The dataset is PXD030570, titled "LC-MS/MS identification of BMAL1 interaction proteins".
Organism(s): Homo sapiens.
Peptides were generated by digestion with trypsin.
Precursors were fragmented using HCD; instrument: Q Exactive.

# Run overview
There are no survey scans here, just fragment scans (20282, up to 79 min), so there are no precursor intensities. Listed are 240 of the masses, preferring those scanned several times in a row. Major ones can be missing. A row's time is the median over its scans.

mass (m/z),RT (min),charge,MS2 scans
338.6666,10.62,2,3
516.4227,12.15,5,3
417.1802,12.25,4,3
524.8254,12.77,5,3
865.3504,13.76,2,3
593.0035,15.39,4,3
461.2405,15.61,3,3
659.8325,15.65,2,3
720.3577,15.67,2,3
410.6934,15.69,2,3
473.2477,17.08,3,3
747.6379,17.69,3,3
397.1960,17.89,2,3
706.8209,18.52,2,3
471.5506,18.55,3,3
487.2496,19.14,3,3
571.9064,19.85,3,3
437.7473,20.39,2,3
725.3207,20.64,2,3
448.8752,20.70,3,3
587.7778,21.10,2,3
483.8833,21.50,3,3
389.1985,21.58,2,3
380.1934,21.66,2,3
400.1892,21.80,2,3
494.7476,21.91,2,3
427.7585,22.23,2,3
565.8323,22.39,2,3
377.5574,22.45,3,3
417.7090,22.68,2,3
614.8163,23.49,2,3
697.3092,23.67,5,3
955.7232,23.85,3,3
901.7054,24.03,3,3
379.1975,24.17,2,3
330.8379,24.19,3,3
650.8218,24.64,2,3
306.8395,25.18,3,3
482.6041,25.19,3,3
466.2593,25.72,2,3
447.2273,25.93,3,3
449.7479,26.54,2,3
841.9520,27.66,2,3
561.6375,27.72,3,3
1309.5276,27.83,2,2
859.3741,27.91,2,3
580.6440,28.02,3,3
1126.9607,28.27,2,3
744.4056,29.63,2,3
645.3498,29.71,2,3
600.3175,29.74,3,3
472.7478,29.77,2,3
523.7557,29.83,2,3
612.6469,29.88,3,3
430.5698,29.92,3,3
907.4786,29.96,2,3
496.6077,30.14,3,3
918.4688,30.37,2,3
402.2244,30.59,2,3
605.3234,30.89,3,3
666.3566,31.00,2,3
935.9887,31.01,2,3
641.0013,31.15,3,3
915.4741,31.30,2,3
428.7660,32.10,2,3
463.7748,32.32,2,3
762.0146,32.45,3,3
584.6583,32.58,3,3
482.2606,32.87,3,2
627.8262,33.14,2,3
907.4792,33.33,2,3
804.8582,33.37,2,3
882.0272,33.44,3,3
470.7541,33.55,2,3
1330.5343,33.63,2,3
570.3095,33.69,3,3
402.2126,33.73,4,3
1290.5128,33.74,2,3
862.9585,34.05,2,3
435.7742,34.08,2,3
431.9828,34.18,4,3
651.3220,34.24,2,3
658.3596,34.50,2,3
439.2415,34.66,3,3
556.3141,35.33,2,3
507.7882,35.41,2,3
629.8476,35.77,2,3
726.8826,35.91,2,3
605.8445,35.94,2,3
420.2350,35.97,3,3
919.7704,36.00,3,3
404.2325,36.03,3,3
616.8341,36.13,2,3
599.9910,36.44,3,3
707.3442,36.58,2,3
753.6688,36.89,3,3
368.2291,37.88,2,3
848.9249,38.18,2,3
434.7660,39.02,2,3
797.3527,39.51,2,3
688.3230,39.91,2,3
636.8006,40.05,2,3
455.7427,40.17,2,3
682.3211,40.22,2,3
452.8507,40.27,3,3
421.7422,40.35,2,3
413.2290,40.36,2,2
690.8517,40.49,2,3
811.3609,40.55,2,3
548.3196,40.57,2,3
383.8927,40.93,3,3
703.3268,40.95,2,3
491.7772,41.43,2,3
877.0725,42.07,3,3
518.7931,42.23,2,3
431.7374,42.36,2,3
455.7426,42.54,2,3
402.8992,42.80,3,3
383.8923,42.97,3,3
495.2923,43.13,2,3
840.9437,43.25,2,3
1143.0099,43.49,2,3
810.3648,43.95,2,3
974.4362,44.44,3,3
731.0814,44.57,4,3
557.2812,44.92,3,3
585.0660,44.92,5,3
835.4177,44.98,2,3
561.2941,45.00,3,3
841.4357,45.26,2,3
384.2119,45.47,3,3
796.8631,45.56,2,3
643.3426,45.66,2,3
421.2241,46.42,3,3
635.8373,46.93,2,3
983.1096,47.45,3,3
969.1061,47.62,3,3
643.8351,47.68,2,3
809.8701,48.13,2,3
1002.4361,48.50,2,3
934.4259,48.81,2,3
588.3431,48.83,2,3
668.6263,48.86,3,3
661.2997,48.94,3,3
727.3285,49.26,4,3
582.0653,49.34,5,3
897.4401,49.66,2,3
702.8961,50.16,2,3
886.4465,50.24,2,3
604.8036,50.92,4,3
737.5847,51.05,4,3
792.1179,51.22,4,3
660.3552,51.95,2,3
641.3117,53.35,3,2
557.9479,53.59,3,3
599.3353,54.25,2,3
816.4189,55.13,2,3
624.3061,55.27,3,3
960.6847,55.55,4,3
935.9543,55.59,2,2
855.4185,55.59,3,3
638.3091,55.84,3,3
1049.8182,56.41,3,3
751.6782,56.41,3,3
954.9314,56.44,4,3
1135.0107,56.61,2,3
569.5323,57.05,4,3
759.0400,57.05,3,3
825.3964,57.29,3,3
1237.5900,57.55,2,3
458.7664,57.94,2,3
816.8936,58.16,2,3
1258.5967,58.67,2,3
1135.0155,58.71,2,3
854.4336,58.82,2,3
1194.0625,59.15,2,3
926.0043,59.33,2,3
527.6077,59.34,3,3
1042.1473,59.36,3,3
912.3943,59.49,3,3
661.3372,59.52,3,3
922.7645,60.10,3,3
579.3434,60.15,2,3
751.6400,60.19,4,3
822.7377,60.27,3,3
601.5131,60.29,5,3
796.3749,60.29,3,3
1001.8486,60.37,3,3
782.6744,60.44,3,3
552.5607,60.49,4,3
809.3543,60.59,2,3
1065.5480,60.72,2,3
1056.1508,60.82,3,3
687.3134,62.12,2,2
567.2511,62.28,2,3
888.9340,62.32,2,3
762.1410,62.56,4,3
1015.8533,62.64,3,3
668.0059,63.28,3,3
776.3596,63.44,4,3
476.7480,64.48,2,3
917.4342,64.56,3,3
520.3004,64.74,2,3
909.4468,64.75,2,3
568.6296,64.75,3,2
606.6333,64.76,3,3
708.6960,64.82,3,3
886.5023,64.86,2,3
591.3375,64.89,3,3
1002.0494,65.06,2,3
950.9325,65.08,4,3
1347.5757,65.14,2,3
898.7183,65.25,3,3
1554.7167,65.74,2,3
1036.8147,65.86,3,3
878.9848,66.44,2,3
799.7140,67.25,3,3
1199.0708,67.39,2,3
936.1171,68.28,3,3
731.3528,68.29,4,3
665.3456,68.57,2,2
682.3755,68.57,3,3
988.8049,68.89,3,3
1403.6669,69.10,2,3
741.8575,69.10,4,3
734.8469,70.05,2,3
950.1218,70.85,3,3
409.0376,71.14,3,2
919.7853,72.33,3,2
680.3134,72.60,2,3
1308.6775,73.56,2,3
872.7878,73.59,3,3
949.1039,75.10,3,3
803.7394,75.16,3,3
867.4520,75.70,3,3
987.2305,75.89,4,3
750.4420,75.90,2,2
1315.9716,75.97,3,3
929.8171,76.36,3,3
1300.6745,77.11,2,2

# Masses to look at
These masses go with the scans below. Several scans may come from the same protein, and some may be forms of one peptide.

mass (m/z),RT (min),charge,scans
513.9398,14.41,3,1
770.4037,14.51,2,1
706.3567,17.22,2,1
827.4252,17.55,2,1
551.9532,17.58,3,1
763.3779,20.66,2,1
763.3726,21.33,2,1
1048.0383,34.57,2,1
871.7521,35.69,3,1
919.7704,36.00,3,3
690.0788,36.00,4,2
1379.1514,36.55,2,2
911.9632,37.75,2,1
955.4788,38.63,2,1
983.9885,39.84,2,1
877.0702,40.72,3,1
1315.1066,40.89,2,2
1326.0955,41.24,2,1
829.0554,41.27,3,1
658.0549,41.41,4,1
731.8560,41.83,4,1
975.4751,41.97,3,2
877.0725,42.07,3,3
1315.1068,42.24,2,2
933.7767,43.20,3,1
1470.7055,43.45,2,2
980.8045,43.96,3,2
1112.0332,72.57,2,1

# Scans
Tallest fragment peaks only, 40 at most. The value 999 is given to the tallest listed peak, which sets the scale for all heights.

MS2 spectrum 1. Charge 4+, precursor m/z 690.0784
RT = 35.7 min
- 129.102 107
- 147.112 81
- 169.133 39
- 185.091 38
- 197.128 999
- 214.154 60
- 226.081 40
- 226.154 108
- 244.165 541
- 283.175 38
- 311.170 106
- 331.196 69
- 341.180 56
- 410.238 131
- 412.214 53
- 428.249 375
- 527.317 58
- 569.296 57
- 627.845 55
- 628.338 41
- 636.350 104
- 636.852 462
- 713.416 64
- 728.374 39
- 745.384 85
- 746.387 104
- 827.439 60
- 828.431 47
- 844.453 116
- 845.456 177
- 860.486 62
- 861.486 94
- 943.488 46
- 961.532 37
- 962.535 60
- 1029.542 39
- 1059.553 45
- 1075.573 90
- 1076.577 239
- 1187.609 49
Ranking:
1) GSSPSSC[+57.0215]GSSPLNITSTPPPDASSPGGKK 0.60
Fragment assignments:
ion	m/z
y1	147.112
y10	943.488
y12 2+	569.296
y17 2+	827.439
y1-H2O	129.102
y9-H2O	828.431

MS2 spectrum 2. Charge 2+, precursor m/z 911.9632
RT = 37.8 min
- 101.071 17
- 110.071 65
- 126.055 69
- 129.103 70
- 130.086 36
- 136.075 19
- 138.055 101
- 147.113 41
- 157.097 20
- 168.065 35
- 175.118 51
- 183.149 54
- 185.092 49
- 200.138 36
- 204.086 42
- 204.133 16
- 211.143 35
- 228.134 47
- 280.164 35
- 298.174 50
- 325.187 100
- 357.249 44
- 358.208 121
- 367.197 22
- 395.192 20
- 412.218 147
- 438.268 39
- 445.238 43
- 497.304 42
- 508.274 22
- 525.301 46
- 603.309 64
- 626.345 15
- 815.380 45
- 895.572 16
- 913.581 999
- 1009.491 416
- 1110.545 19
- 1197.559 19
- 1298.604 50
Ranking:
1) SPLNITSTPPPDASSPGGK 0.99
Fragment assignments:
ion	m/z
y1	147.113
y2	204.133
y4	358.208
y5	445.238
y7	603.309
y9	815.380
y11	1009.491
y12	1110.545
y13	1197.559
y14	1298.604
b2	185.092
b3	298.174
b4	412.218
b5	525.301
b6	626.345
y1-H2O	129.103
y1-NH3	130.086
b3-H2O	280.164
b4-NH3	395.192
b5-NH3	508.274
a2	157.097
a5	497.304
internal PL-CO	183.149
internal LN-CO	200.138
internal PL	211.143
internal LN	228.134
internal PLN	325.187
internal PLNI	438.268

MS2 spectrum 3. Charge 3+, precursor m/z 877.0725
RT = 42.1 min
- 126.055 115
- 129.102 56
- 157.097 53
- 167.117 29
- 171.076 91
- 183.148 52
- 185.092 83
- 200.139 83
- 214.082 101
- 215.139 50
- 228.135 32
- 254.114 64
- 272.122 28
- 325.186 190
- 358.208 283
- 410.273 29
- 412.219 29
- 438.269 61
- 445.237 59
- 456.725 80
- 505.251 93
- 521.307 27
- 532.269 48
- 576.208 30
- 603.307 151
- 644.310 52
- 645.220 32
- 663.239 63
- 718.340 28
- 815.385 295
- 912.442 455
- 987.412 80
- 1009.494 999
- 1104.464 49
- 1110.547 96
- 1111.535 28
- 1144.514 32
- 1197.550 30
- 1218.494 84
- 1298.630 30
Compared with scan 2, the neutral mass is about 806.28 Da heavier. Recurring here: that scan's y4, y5, y7, y9, y11, y12 and y14. Moved by the same mass: that scan's b3 to 1104.464 (b12 here), b4 to 1218.494 (b13 here).
Ranking:
1) GSSPSSC[+57.0215]GSSPLNITSTPPPDASSPGGK 0.90
Fragment assignments:
ion	m/z
y4	358.208
y5	445.237
y6	532.269
y7	603.307
y8	718.340
y9	815.385
y10	912.442
y10 2+	456.725
y11	1009.494
y11 2+	505.251
y12	1110.547
y14	1298.630
b7	663.239
b12	1104.464
b13	1218.494
y1-H2O	129.102
b3-H2O	214.082
b7-H2O	645.220
internal SP-CO	157.097
internal SP	185.092
internal LN-CO	200.139
internal IT	215.139
internal LN	228.135
internal SSP-H2O	254.114
internal SSP	272.122
internal PLN	325.186
internal SPLN	412.219
internal PLNI	438.269
internal PSSC[+57.0215]GS	576.208

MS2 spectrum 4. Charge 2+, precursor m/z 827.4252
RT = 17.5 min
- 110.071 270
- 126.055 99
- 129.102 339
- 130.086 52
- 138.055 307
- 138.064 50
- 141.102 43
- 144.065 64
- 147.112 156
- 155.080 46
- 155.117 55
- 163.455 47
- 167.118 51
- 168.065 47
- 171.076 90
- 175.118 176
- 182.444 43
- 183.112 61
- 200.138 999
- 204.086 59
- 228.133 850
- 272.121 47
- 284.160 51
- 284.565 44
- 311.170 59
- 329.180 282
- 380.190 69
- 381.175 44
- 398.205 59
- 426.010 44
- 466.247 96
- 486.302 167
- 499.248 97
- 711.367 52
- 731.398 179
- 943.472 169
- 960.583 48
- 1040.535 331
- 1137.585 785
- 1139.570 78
Ranking:
1) NITSTPPPDASSPGGKK 0.99
Fragment assignments:
ion	m/z
y1	147.112
y5	486.302
y8	731.398
y11	1040.535
y12	1137.585
b2	228.133
b3	329.180
b7	711.367
y1-H2O	129.102
y1-NH3	130.086
b3-H2O	311.170
b4-H2O	398.205
b5-H2O	499.248
a2	200.138
internal PG	155.080
internal SSP	272.121
internal PPDA	381.175

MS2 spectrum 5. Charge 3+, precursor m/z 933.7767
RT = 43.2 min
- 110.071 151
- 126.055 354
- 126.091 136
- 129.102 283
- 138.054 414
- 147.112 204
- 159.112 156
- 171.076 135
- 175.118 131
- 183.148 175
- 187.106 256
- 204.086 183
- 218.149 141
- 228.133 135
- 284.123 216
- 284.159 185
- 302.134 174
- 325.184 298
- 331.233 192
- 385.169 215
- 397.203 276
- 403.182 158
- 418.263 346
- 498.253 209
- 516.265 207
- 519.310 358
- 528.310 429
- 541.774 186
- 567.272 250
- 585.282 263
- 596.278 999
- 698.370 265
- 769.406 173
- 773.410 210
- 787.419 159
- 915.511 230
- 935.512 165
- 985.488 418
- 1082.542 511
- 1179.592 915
Ranking:
1) GSSPSSC[+57.0215]GSSPLNITSTPPPDASSPGGK[+42.0106]K 0.35
Fragment assignments:
ion	m/z
y1	147.112
y2 2+	159.112
y5	528.310
y8	773.410
y10	985.488
y11	1082.542
y11 2+	541.774
y12	1179.592
y1-H2O	129.102
internal PDA	284.123
internal PLN	325.184
imm. K(ac)-NH3	126.091

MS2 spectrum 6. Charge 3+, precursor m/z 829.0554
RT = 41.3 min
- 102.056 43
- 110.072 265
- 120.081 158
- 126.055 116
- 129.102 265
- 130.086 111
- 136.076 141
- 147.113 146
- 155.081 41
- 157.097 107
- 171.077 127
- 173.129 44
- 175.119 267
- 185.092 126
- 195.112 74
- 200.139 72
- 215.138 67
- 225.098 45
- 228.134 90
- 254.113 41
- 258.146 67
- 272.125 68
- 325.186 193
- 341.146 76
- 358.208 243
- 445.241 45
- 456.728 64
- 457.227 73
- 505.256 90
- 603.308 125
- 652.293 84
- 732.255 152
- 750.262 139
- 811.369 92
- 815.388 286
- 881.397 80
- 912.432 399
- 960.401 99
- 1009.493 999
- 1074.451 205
Relative to scan 3, this peptide measures about 144.05 Da lighter. Shared peaks include scan 3's y4, y5, y7, y9, y10, y10 2+, y11 and y11 2+. Shifted by that mass: that scan's b12 to 960.401 (b10 here), b13 to 1074.451 (b11 here).
Ranking:
1) SPSSC[+57.0215]GSSPLNITSTPPPDASSPGGK 0.90
Fragment assignments:
ion	m/z
y1	147.113
y4	358.208
y5	445.241
y7	603.308
y9	815.388
y10	912.432
y10 2+	456.728
y11	1009.493
y11 2+	505.256
b2	185.092
b3	272.125
b8	750.262
b10	960.401
b11	1074.451
y1-H2O	129.102
y1-NH3	130.086
b3-H2O	254.113
b4-H2O	341.146
b8-H2O	732.255
a2	157.097
internal PG	155.081
internal PP	195.112
internal LN-CO	200.139
internal IT	215.138
internal LN	228.134
internal PLN	325.186
y10 2+ M+1	457.227

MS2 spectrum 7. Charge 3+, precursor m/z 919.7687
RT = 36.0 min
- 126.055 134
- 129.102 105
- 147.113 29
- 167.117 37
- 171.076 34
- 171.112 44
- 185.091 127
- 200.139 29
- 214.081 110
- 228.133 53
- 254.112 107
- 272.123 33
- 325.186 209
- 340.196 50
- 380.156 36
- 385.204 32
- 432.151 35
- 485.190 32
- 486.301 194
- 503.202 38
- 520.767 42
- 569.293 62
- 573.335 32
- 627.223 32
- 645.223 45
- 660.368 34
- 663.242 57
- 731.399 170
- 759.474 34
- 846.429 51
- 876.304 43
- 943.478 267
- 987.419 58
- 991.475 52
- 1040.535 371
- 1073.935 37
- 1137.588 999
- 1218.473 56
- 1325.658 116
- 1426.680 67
Against scan 3, this peptide measures about 128.09 Da heavier. The peaks in common include scan 3's b7. Shifted by that mass: that scan's y4 to 486.301 (y5 here), y5 to 573.335 (y6 here), y6 to 660.368 (y7 here), y7 to 731.399 (y8 here), y8 to 846.429 (y9 here).
Ranking:
1) GSSPSSC[+57.0215]GSSPLNITSTPPPDASSPGGKK 0.90
Fragment assignments:
ion	m/z
y1	147.113
y5	486.301
y6	573.335
y7	660.368
y8	731.399
y9	846.429
y10	943.478
y11	1040.535
y11 2+	520.767
y12	1137.588
y12 2+	569.293
y14	1325.658
b6	503.202
b7	663.242
y1-H2O	129.102
b3-H2O	214.081
b6-H2O	485.190
b7-H2O	645.223
b10-H2O	876.304
internal SP	185.091
internal LN-CO	200.139
internal LN	228.133
internal SSP-H2O	254.112
internal SSP	272.123
internal PLN	325.186
internal PGGK	340.196
internal SSPL	385.204
internal PSSC[+57.0215]	432.151

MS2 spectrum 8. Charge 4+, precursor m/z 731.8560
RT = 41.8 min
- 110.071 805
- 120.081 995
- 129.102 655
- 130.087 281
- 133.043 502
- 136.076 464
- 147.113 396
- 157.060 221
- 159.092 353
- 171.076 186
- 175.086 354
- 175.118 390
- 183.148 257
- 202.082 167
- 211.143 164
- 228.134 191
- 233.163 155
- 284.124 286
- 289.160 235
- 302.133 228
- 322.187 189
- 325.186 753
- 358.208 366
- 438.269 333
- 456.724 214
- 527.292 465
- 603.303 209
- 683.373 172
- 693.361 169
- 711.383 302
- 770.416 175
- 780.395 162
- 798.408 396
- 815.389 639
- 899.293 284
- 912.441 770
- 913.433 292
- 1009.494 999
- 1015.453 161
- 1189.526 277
Ranking:
1) [+26.0157]-IRGSSPSSC[+57.0215]GSSPLNITSTPPPDASSPGGK 0.40
Fragment assignments:
ion	m/z
y1	147.113
y4	358.208
y7	603.303
y9	815.389
y10	912.441
y10 2+	456.724
y11	1009.494
b5	527.292
b7	711.383
b8	798.408
b10	1015.453
b12	1189.526
y1-H2O	129.102
y1-NH3	130.087
b7-H2O	693.361
b8-H2O	780.395
a8	770.416
internal PDA	284.124
internal PLN	325.186
internal PLNI	438.269
imm. C(cam)	133.043

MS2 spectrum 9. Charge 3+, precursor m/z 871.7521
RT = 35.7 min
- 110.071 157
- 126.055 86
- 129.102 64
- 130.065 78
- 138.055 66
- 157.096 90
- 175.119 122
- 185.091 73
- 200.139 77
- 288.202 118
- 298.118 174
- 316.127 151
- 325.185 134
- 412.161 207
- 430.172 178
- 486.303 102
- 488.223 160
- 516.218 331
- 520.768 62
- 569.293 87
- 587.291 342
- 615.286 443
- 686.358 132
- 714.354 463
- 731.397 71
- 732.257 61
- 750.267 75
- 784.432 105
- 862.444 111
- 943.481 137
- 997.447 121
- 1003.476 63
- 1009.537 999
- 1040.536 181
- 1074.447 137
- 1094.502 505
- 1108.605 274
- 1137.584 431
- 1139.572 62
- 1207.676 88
Against scan 6, the neutral mass is about 128.09 Da heavier. Recurring here: scan 6's b2, b8 and b11. Shifted by that mass, divided by the ion's charge: that scan's y4 to 486.303 (y5 here), y7 to 731.397 (y8 here), y9 to 943.481 (y10 here), y10 to 1040.536 (y11 here), y10 2+ to 520.768 (y11 2+ here).
Ranking:
1) SPSSC[+57.0215]GSSPLNITSTPPPDASSPGGKK 0.90
Fragment assignments:
ion	m/z
y5	486.303
y8	731.397
y10	943.481
y11	1040.536
y11 2+	520.768
y12	1137.584
y12 2+	569.293
b2	185.091
b8	750.267
b11	1074.447
y1-H2O	129.102
b8-H2O	732.257
a2	157.096
internal PLN	325.185

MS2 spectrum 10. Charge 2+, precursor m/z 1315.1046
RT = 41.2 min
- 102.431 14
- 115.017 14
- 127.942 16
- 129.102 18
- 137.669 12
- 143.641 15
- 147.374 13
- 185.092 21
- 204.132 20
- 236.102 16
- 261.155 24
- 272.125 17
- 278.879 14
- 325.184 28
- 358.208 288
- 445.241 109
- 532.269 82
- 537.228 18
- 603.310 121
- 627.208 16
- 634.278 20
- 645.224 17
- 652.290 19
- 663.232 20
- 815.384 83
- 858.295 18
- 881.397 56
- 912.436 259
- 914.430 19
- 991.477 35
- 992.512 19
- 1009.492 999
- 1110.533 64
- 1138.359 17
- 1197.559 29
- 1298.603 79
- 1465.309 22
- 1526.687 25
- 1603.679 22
The same neutral mass as scan 3, in a different charge state. The peaks in common include that scan's y5, y6, y7, y9, y10, y11, y12 and y14.
Ranking:
1) GSSPSSC[+57.0215]GSSPLNITSTPPPDASSPGGK 0.90
Fragment assignments:
ion	m/z
y2	204.132
y3	261.155
y4	358.208
y5	445.241
y6	532.269
y7	603.310
y9	815.384
y10	912.436
y11	1009.492
y12	1110.533
y13	1197.559
y14	1298.603
b7	663.232
y1-H2O	129.102
y11-H2O	991.477
b7-H2O	645.224
b17-NH3	1603.679
internal SP	185.092
internal SSP	272.125
internal PLN	325.184

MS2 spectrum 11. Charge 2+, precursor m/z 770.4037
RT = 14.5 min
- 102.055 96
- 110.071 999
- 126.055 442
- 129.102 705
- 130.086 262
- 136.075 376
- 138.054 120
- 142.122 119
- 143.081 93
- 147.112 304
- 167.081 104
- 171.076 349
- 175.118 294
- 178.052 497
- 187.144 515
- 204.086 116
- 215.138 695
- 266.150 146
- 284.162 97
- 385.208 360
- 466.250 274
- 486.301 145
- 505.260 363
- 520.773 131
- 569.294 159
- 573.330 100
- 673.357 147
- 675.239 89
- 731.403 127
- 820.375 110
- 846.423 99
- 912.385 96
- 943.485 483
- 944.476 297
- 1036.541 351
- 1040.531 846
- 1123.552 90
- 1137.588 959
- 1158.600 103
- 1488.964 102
Compared with scan 4, the neutral mass is about 114.04 Da lighter. Shared peaks include scan 4's y1, y5, y8, y11 and y12. Moved by the same mass: that scan's b3 to 215.138 (b2 here).
Ranking:
1) ITSTPPPDASSPGGKK 0.99
Fragment assignments:
ion	m/z
y1	147.112
y5	486.301
y6	573.330
y8	731.403
y9	846.423
y10	943.485
y11	1040.531
y11 2+	520.773
y12	1137.588
y12 2+	569.294
b2	215.138
y1-H2O	129.102
y1-NH3	130.086
b3-H2O	284.162
b4-H2O	385.208
a2	187.144

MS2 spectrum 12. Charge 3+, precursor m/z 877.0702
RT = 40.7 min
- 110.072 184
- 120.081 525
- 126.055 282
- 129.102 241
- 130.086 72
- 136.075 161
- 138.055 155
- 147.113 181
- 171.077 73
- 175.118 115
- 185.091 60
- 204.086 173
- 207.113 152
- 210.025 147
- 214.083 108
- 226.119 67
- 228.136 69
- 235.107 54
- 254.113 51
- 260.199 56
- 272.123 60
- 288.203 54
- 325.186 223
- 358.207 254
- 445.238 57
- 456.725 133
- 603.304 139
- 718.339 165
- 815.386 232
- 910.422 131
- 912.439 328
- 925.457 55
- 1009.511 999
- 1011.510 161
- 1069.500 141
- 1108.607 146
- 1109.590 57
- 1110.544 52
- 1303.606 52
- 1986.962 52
Same neutral mass as scan 10, at another charge. Recurring here: that scan's y4, y5, y7, y9, y10, y11 and y12.
Ranking:
1) GSSPSSC[+57.0215]GSSPLNITSTPPPDASSPGGK 0.90
Fragment assignments:
ion	m/z
y1	147.113
y4	358.207
y5	445.238
y7	603.304
y8	718.339
y9	815.386
y10	912.439
y10 2+	456.725
y11	1009.511
y12	1110.544
y1-H2O	129.102
y1-NH3	130.086
b3-H2O	214.083
internal SP	185.091
internal LN	228.136
internal SSP-H2O	254.113
internal SSP	272.123
internal PLN	325.186

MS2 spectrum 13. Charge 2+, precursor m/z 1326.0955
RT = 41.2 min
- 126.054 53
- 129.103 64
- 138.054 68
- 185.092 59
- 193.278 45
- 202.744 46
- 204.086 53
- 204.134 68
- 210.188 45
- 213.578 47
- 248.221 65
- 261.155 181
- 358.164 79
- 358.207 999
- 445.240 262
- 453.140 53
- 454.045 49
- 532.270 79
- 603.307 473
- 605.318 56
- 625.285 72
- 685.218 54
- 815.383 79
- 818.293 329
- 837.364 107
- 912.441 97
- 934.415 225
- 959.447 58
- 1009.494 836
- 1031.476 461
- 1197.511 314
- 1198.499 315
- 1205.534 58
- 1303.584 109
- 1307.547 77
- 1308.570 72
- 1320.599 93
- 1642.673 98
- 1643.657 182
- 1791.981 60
Ranking:
1) GSSPSSC[+57.0215]GSSPLNITSTPPPDASSPGGK with a sodium ion in place of a proton (+21.982 Da) (unlocalised) 0.40
Fragment assignments:
ion	m/z
y2	204.134
y3	261.155
y4	358.207
y5	445.240
y6	532.270
y7	603.307
y9	837.364
y10	934.415
y11	1031.476
y14	1320.599
y1-H2O	129.103
y14-NH3	1303.584
internal SP	185.092

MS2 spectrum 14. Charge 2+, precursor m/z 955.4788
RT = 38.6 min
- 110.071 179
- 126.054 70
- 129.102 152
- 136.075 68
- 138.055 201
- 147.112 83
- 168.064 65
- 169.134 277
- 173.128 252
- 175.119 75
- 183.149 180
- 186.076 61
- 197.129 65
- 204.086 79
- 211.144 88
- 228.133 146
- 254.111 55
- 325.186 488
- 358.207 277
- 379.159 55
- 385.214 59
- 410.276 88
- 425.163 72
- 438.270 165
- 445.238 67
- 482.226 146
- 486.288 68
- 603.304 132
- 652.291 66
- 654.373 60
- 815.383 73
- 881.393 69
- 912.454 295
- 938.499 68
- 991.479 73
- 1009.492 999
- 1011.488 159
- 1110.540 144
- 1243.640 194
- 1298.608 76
Against scan 2, this peptide measures about 87.03 Da heavier. Recurring here: scan 2's y1, y4, y5, y7, y9, y11, y12 and y14. Moved by the same mass: scan 2's b3 to 385.214 (b4 here).
Ranking:
1) SSPLNITSTPPPDASSPGGK 0.99
Fragment assignments:
ion	m/z
y1	147.112
y4	358.207
y5	445.238
y7	603.304
y9	815.383
y10	912.454
y11	1009.492
y12	1110.540
y14	1298.608
b4	385.214
y1-H2O	129.102
y11-H2O	991.479
b3-H2O	254.111
b5-NH3	482.226
internal PL-CO	183.149
internal PL	211.144
internal LN	228.133
internal PLN	325.186
internal PLNI	438.270

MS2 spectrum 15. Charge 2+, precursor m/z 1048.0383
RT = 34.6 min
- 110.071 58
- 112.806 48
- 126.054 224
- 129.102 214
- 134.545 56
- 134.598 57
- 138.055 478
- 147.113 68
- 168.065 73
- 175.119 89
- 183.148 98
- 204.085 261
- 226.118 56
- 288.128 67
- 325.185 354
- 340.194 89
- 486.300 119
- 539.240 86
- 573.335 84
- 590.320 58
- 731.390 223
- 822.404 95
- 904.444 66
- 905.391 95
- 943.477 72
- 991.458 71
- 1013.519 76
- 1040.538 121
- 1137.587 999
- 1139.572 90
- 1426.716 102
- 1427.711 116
Compared with scan 4, the neutral mass is about 441.23 Da heavier. Shared peaks include that scan's y1, y5, y11 and y12.
Ranking:
1) GSSPLNITSTPPPDASSPGGKK 0.90
Fragment assignments:
ion	m/z
y1	147.113
y5	486.300
y6	573.335
y10	943.477
y11	1040.538
y12	1137.587
y15	1426.716
y1-H2O	129.102
b6-NH3	539.240
internal PLN	325.185
y15 M+1	1427.711

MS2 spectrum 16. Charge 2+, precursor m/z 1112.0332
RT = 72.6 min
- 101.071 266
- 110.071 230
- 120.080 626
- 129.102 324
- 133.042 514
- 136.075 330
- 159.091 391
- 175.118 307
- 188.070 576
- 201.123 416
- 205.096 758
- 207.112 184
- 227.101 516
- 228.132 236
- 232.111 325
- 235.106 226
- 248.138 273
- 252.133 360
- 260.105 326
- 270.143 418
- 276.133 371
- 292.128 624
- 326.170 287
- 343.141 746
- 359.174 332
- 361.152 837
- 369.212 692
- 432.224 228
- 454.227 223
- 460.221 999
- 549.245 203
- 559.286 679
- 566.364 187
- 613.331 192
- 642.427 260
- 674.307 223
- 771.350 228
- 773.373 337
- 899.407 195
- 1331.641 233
Ranking:
1) VTC[+57.0215]VVVDISKDDPEVQFSW 0.90
Fragment assignments:
ion	m/z
y1	205.096
y2	292.128
b2	201.123
b3	361.152
b4	460.221
b5	559.286
b7	773.373
b12	1331.641
y4-H2O	549.245
b3-H2O	343.141
a4	432.224
internal FS-CO	207.112
internal PE	227.101
internal VQ	228.132
internal C[+57.0215]V-CO	232.111
internal FS	235.106
internal QF-CO	248.138
internal C[+57.0215]V	260.105
internal QF	276.133
internal PEV	326.170
internal C[+57.0215]VV	359.174
internal PEVQ	454.227
imm. Q	101.071
imm. F	120.080
imm. C(cam)	133.042
imm. W	159.091

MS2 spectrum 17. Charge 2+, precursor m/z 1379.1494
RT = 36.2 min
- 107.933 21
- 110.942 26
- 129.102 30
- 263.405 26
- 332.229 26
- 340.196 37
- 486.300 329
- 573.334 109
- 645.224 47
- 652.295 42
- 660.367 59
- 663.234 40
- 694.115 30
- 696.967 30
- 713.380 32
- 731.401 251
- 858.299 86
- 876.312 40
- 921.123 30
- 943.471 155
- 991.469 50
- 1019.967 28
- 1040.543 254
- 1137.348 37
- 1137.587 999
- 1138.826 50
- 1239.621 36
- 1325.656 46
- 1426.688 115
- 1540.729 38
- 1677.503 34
The same neutral mass as scan 7, at another charge and at about the same time. Shared peaks include that scan's y5, y6, y7, y8, y10, y11, y12 and y14.
Ranking:
1) GSSPSSC[+57.0215]GSSPLNITSTPPPDASSPGGKK 0.90
Fragment assignments:
ion	m/z
y3	332.229
y5	486.300
y6	573.334
y7	660.367
y8	731.401
y10	943.471
y11	1040.543
y12	1137.587
y14	1325.656
b7	663.234
y1-H2O	129.102
y8-H2O	713.380
b7-H2O	645.224
b10-H2O	876.312
internal PGGK	340.196

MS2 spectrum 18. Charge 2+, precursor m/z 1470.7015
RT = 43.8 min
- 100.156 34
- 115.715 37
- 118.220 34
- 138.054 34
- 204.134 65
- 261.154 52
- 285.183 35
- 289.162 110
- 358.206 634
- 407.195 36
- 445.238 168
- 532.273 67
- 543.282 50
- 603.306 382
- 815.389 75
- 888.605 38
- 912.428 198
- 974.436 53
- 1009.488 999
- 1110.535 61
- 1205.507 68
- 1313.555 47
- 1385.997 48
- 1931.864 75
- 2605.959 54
Ranking:
1) [+42.0106]-IRGSSPSSC[+57.0215]GSSPLNITSTPPPDASSPGGK 0.40
Fragment assignments:
ion	m/z
y2	204.134
y3	261.154
y4	358.206
y5	445.238
y6	532.273
y7	603.306
y9	815.389
y10	912.428
y11	1009.488
y12	1110.535
b5	543.282
b9	974.436
b12	1205.507
b19	1931.864

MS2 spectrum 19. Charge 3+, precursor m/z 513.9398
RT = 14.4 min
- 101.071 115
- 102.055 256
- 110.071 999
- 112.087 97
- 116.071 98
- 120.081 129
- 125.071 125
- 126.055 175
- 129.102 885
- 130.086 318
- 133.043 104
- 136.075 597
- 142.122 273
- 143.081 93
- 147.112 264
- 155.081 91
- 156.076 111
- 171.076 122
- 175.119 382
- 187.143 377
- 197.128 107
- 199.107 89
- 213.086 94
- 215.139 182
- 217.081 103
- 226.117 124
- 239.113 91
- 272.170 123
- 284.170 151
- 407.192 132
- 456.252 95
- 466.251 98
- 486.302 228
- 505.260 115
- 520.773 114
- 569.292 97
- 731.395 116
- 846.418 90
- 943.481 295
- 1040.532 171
The same neutral mass as scan 11, in a different charge state and at about the same time. Recurring here: that scan's y1, y5, y8, y9, y10, y11, y11 2+ and y12 2+.
Ranking:
1) ITSTPPPDASSPGGKK 0.99
Fragment assignments:
ion	m/z
y1	147.112
y5	486.302
y8	731.395
y9	846.418
y10	943.481
y11	1040.532
y11 2+	520.773
y12 2+	569.292
b2	215.139
y1-H2O	129.102
y1-NH3	130.086
b2-H2O	197.128
a2	187.143
internal PPPD	407.192

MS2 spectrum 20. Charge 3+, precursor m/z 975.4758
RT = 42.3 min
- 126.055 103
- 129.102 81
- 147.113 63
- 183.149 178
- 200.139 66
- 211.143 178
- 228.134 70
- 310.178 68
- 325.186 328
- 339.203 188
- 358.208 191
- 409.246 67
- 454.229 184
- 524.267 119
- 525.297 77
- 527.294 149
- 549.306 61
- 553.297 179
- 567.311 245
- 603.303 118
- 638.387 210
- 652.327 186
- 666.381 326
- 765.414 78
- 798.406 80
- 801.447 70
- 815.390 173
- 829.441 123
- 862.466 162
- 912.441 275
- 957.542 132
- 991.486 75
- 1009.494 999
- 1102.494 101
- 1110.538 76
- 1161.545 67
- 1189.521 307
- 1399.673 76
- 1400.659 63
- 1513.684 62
Ranking:
1) [+26.0157]-IRGSSPSSC[+57.0215]GSSPLNITSTPPPDASSPGGK 0.30
Fragment assignments:
ion	m/z
y1	147.113
y4	358.208
y7	603.303
y9	815.390
y10	912.441
y11	1009.494
y12	1110.538
b5	527.294
b8	798.406
b11	1102.494
b12	1189.521
b14	1399.673
b15	1513.684
b23 2+	1161.545
y1-H2O	129.102
y11-H2O	991.486
internal PL-CO	183.149
internal LN-CO	200.139
internal PL	211.143
internal LN	228.134
internal PLN	325.186

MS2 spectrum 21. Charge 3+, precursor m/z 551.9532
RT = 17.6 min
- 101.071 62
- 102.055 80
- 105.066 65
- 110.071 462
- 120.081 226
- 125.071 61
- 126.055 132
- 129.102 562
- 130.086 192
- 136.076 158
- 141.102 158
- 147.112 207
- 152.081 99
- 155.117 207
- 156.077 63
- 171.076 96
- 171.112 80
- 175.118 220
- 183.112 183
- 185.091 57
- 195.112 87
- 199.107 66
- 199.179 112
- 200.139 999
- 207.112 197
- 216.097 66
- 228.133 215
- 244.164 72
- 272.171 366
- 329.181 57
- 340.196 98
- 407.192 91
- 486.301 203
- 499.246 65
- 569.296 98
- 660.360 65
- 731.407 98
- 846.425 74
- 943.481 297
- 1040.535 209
The same neutral mass as scan 4, in a different charge state and at about the same time. The peaks in common include scan 4's b2, b3, y1, y5, y8 and y11.
Ranking:
1) NITSTPPPDASSPGGKK 0.99
Fragment assignments:
ion	m/z
y1	147.112
y5	486.301
y7	660.360
y8	731.407
y9	846.425
y10	943.481
y11	1040.535
y12 2+	569.296
b2	228.133
b3	329.181
y1-H2O	129.102
y1-NH3	130.086
b5-H2O	499.246
a2	200.139
internal TP-CO	171.112
internal SP	185.091
internal PP	195.112
internal TP	199.107
internal PGGK	340.196
internal PPPD	407.192

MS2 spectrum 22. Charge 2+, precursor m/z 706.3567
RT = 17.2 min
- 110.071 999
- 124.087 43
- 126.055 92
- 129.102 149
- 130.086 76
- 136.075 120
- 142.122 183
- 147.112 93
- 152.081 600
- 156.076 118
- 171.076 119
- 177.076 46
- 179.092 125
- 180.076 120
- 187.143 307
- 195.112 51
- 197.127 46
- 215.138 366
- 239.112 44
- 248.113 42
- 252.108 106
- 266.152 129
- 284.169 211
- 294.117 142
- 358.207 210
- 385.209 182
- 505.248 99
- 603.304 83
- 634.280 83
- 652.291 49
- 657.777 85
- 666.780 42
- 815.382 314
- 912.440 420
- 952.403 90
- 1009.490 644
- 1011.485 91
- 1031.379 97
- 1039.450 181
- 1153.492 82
Against scan 11, this peptide measures about 128.09 Da lighter. Shared peaks include that scan's b2 and y1. Shifted by that mass: scan 11's y5 to 358.207 (y4 here), y8 to 603.304 (y7 here), y10 to 815.382 (y9 here), y11 to 912.440 (y10 here), y12 to 1009.490 (y11 here).
Ranking:
1) ITSTPPPDASSPGGK 0.99
Fragment assignments:
ion	m/z
y1	147.112
y4	358.207
y7	603.304
y9	815.382
y10	912.440
y11	1009.490
y11 2+	505.248
b2	215.138
y1-H2O	129.102
y1-NH3	130.086
b2-H2O	197.127
b4-H2O	385.209
a2	187.143
internal PP	195.112

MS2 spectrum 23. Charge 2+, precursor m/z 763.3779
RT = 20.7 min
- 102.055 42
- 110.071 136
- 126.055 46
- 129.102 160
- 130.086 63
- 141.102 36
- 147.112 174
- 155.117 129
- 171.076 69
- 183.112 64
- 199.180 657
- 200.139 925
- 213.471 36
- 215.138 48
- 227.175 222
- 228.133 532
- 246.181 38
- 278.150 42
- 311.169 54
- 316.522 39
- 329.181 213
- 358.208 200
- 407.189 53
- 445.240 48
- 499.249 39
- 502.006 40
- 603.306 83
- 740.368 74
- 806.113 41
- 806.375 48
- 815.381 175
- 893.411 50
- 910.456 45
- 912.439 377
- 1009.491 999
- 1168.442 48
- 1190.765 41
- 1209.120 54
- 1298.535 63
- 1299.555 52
Compared with scan 22, this peptide measures about 114.04 Da heavier. Recurring here: that scan's y1, y4, y7, y9, y10 and y11. Moved by the same mass: scan 22's b2 to 329.181 (b3 here).
Ranking:
1) NITSTPPPDASSPGGK 0.99
Fragment assignments:
ion	m/z
y1	147.112
y4	358.208
y5	445.240
y7	603.306
y9	815.381
y10	912.439
y11	1009.491
b2	228.133
b3	329.181
y1-H2O	129.102
y1-NH3	130.086
b3-H2O	311.169
b5-H2O	499.249
a2	200.139
internal IT	215.138
internal PPPD	407.189

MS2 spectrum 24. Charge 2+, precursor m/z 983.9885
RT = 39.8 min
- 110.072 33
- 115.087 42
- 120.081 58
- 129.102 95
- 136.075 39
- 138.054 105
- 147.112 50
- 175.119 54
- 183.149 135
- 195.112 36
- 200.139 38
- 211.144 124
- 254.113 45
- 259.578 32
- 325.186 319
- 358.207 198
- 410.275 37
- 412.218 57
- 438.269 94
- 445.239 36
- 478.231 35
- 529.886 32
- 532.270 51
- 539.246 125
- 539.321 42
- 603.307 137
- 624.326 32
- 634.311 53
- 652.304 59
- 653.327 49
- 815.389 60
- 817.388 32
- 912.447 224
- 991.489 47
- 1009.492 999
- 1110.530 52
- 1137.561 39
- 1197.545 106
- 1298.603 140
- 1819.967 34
Compared with scan 14, the neutral mass is about 57.02 Da heavier. The peaks in common include scan 14's y1, y4, y5, y7, y9, y10, y11 and y12.
Ranking:
1) GSSPLNITSTPPPDASSPGGK 0.99
Fragment assignments:
ion	m/z
y1	147.112
y4	358.207
y5	445.239
y6	532.270
y7	603.307
y9	815.389
y10	912.447
y11	1009.492
y12	1110.530
y1-H2O	129.102
y11-H2O	991.489
b6-NH3	539.246
internal PL-CO	183.149
internal PP	195.112
internal PL	211.144
internal PLN	325.186
internal SPLN	412.218
internal PLNI	438.269
internal PPPDA	478.231

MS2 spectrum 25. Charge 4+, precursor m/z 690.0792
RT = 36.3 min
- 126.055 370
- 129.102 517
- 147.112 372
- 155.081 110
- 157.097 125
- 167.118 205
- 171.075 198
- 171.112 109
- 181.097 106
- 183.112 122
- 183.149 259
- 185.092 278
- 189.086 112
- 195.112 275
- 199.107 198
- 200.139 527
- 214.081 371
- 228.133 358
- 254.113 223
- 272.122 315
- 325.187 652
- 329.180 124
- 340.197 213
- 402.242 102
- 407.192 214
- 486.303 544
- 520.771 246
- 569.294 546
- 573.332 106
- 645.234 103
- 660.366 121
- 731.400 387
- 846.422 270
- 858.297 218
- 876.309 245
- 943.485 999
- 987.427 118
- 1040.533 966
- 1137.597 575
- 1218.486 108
Same neutral mass as scan 7, in a different charge state and at about the same time. Recurring here: scan 7's y7, y8, y9, y10, y11, y11 2+, y12 and y12 2+.
Ranking:
1) GSSPSSC[+57.0215]GSSPLNITSTPPPDASSPGGKK 0.90
Fragment assignments:
ion	m/z
y1	147.112
y5	486.303
y6	573.332
y7	660.366
y8	731.400
y9	846.422
y10	943.485
y11	1040.533
y11 2+	520.771
y12	1137.597
y12 2+	569.294
b13	1218.486
y1-H2O	129.102
b3-H2O	214.081
b7-H2O	645.234
b10-H2O	876.309
internal PG	155.081
internal SP-CO	157.097
internal PP-CO	167.118
internal TS-H2O	171.075
internal TP-CO	171.112
internal TP-H2O	181.097
internal SP	185.092
internal TS	189.086
internal PP	195.112
internal TP	199.107
internal LN-CO	200.139
internal LN	228.133
internal SSP-H2O	254.113
internal SSP	272.122
internal PLN	325.187
internal NIT	329.180
internal PGGK	340.197
internal PPPD	407.192

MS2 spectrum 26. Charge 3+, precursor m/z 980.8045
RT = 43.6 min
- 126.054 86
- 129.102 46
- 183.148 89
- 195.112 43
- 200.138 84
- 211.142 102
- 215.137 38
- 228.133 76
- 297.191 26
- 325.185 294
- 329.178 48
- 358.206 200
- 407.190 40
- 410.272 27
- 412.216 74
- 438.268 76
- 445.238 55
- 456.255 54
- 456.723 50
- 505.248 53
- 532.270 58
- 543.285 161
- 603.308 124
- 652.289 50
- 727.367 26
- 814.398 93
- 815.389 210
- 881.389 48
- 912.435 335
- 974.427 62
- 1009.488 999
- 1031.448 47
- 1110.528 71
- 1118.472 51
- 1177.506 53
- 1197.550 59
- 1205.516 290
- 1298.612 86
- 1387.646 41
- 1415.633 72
Relative to scan 3, the neutral mass is about 311.20 Da heavier. Shared peaks include that scan's y7, y9, y10, y10 2+, y11, y11 2+, y12 and y14. Shifted by that mass: scan 3's b7 to 974.427 (b9 here), b12 to 1415.633 (b14 here).
Ranking:
1) [+42.0106]-IRGSSPSSC[+57.0215]GSSPLNITSTPPPDASSPGGK 0.85
Fragment assignments:
ion	m/z
y4	358.206
y5	445.238
y6	532.270
y7	603.308
y9	815.389
y10	912.435
y10 2+	456.723
y11	1009.488
y11 2+	505.248
y12	1110.528
y13	1197.550
y14	1298.612
b4	456.255
b5	543.285
b7	727.367
b8	814.398
b9	974.427
b10	1031.448
b11	1118.472
b12	1205.516
b14	1415.633
y1-H2O	129.102
a14	1387.646
internal PL-CO	183.148
internal PP	195.112
internal LN-CO	200.138
internal PL	211.142
internal IT	215.137
internal LN	228.133
internal PLN	325.185
internal NIT	329.178
internal PPPD	407.190
internal SPLN	412.216
internal PLNI	438.268

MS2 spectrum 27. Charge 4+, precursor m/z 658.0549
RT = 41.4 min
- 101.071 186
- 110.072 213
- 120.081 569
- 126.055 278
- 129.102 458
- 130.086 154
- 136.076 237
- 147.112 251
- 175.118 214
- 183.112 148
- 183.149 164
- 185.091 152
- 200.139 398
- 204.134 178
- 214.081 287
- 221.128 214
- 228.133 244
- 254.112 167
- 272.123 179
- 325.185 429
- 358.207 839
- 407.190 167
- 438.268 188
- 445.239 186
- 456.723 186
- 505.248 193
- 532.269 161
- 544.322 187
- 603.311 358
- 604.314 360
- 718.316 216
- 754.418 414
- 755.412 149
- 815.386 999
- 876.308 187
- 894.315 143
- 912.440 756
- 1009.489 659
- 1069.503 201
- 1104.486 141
The same neutral mass as scan 12, at another charge. Shared peaks include scan 12's y1, y4, y5, y7, y9, y10, y10 2+ and y11.
Ranking:
1) GSSPSSC[+57.0215]GSSPLNITSTPPPDASSPGGK 0.90
Fragment assignments:
ion	m/z
y1	147.112
y2	204.134
y4	358.207
y5	445.239
y6	532.269
y7	603.311
y9	815.386
y10	912.440
y10 2+	456.723
y11	1009.489
y11 2+	505.248
b10	894.315
y1-H2O	129.102
y1-NH3	130.086
b3-H2O	214.081
b10-H2O	876.308
internal SP	185.091
internal LN-CO	200.139
internal LN	228.133
internal SSP-H2O	254.112
internal SSP	272.123
internal PLN	325.185
internal PPPD	407.190
internal PLNI	438.268

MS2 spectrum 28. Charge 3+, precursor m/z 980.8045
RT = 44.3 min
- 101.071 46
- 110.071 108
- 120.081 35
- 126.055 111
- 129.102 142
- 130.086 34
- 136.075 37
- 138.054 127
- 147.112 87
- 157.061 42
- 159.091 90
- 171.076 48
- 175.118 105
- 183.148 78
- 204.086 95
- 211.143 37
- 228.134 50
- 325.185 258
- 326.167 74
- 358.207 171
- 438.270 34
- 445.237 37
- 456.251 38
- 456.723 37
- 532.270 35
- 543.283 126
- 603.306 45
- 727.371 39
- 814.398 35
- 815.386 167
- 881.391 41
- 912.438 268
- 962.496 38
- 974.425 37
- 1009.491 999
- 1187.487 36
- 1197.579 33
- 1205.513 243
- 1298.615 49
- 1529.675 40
Same precursor as scan 26. The peaks in common include that scan's y5, y6, y7, y9, y10, y10 2+, y11 and y14.
Ranking:
1) [+42.0106]-IRGSSPSSC[+57.0215]GSSPLNITSTPPPDASSPGGK 0.85
Fragment assignments:
ion	m/z
y1	147.112
y4	358.207
y5	445.237
y6	532.270
y7	603.306
y9	815.386
y10	912.438
y10 2+	456.723
y11	1009.491
y13	1197.579
y14	1298.615
b4	456.251
b5	543.283
b7	727.371
b8	814.398
b9	974.425
b12	1205.513
y1-H2O	129.102
y1-NH3	130.086
internal PL-CO	183.148
internal PL	211.143
internal LN	228.134
internal PLN	325.185
internal PLNI	438.270

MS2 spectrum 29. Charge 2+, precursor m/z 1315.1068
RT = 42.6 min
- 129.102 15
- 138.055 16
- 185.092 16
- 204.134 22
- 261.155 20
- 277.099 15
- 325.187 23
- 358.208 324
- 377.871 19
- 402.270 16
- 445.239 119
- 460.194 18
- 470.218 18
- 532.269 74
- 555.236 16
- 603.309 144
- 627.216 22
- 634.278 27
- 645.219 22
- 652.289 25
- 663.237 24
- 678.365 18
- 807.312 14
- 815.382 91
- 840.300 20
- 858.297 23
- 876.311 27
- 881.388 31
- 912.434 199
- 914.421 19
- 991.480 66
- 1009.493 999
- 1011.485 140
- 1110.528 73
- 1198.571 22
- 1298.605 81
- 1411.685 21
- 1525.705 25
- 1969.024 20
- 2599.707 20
Same neutral mass as scan 3, in a different charge state. Shared peaks include that scan's y5, y6, y7, y9, y10, y11, y12 and y14.
Ranking:
1) GSSPSSC[+57.0215]GSSPLNITSTPPPDASSPGGK 0.90
Fragment assignments:
ion	m/z
y2	204.134
y3	261.155
y4	358.208
y5	445.239
y6	532.269
y7	603.309
y9	815.382
y10	912.434
y11	1009.493
y12	1110.528
y14	1298.605
y15	1411.685
b7	663.237
y1-H2O	129.102
y11-H2O	991.480
b7-H2O	645.219
b10-H2O	876.311
internal SP	185.092
internal PLN	325.187
internal PPDASS	555.236

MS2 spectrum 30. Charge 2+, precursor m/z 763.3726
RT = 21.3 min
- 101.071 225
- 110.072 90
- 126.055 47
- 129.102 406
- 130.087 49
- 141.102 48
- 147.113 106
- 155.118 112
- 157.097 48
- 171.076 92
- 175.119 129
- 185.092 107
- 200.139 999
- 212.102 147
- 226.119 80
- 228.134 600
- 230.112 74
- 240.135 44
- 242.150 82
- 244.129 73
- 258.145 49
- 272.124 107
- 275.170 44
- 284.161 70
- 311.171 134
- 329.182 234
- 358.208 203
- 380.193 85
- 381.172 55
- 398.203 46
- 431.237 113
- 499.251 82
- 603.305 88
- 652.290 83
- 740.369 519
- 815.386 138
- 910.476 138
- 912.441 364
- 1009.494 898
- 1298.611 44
Same precursor as scan 23. The peaks in common include that scan's b2, b3, y1, y4, y7, y9, y10 and y11.
Ranking:
1) NITSTPPPDASSPGGK 0.90
Fragment assignments:
ion	m/z
y1	147.113
y4	358.208
y7	603.305
y9	815.386
y10	912.441
y11	1009.494
y14	1298.611
b2	228.134
b3	329.182
y1-H2O	129.102
y1-NH3	130.087
y3-NH3	244.129
b3-H2O	311.171
b4-H2O	398.203
b5-H2O	499.251
a2	200.139
internal SP-CO	157.097
internal SP	185.092
internal PGG	212.102
internal SSP	272.124

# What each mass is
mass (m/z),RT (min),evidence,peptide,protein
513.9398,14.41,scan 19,ITSTPPPDASSPGGKK,BMAL1
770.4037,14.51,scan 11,ITSTPPPDASSPGGKK,BMAL1
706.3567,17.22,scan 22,ITSTPPPDASSPGGK,BMAL1
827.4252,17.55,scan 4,NITSTPPPDASSPGGKK,BMAL1
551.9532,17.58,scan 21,NITSTPPPDASSPGGKK,BMAL1
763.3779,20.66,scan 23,NITSTPPPDASSPGGK,BMAL1
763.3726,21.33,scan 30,NITSTPPPDASSPGGK,BMAL1
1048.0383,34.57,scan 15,GSSPLNITSTPPPDASSPGGKK,BMAL1
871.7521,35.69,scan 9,SPSSC[+57.0215]GSSPLNITSTPPPDASSPGGKK,BMAL1
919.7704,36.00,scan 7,GSSPSSC[+57.0215]GSSPLNITSTPPPDASSPGGKK,BMAL1
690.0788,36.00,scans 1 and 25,GSSPSSC[+57.0215]GSSPLNITSTPPPDASSPGGKK,BMAL1
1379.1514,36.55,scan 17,GSSPSSC[+57.0215]GSSPLNITSTPPPDASSPGGKK,BMAL1
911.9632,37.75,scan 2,SPLNITSTPPPDASSPGGK,BMAL1
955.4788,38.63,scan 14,SSPLNITSTPPPDASSPGGK,BMAL1
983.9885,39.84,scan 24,GSSPLNITSTPPPDASSPGGK,BMAL1
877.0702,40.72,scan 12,GSSPSSC[+57.0215]GSSPLNITSTPPPDASSPGGK,BMAL1
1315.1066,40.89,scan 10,GSSPSSC[+57.0215]GSSPLNITSTPPPDASSPGGK,BMAL1
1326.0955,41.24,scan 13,"GSSPSSC[+57.0215]GSSPLNITSTPPPDASSPGGK plus a sodium ion in place of a proton (+21.982 Da), site not determined (only a guess)","BMAL1, if the peptide is right"
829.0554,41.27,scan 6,SPSSC[+57.0215]GSSPLNITSTPPPDASSPGGK,BMAL1
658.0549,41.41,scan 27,GSSPSSC[+57.0215]GSSPLNITSTPPPDASSPGGK,BMAL1
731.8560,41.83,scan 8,[+26.0157]-IRGSSPSSC[+57.0215]GSSPLNITSTPPPDASSPGGK (only a guess),"BMAL1, if the peptide is right"
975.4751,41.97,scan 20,[+26.0157]-IRGSSPSSC[+57.0215]GSSPLNITSTPPPDASSPGGK (only a guess),"BMAL1, if the peptide is right"
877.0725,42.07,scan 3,GSSPSSC[+57.0215]GSSPLNITSTPPPDASSPGGK,BMAL1
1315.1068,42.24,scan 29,GSSPSSC[+57.0215]GSSPLNITSTPPPDASSPGGK,BMAL1
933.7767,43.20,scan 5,GSSPSSC[+57.0215]GSSPLNITSTPPPDASSPGGK[+42.0106]K (only a guess),"BMAL1, if the peptide is right"
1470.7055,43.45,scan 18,[+42.0106]-IRGSSPSSC[+57.0215]GSSPLNITSTPPPDASSPGGK (only a guess),"BMAL1, if the peptide is right"
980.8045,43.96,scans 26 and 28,[+42.0106]-IRGSSPSSC[+57.0215]GSSPLNITSTPPPDASSPGGK,BMAL1
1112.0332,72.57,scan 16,VTC[+57.0215]VVVDISKDDPEVQFSW,-

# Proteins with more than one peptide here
- Scans 2, 3, 4, 6, 7, 9, 10, 11, 12, 14, 15, 17, 19, 21, 22, 23, 24, 25, 26, 27, 28, 29 and 30: 13 peptides of Basic helix-loop-helix ARNT-like protein 1 (BMAL1, O00327). These scans cover residues 509-539 of its 626 residues. Scans 1, 5, 8, 13, 18 and 20 may belong here too.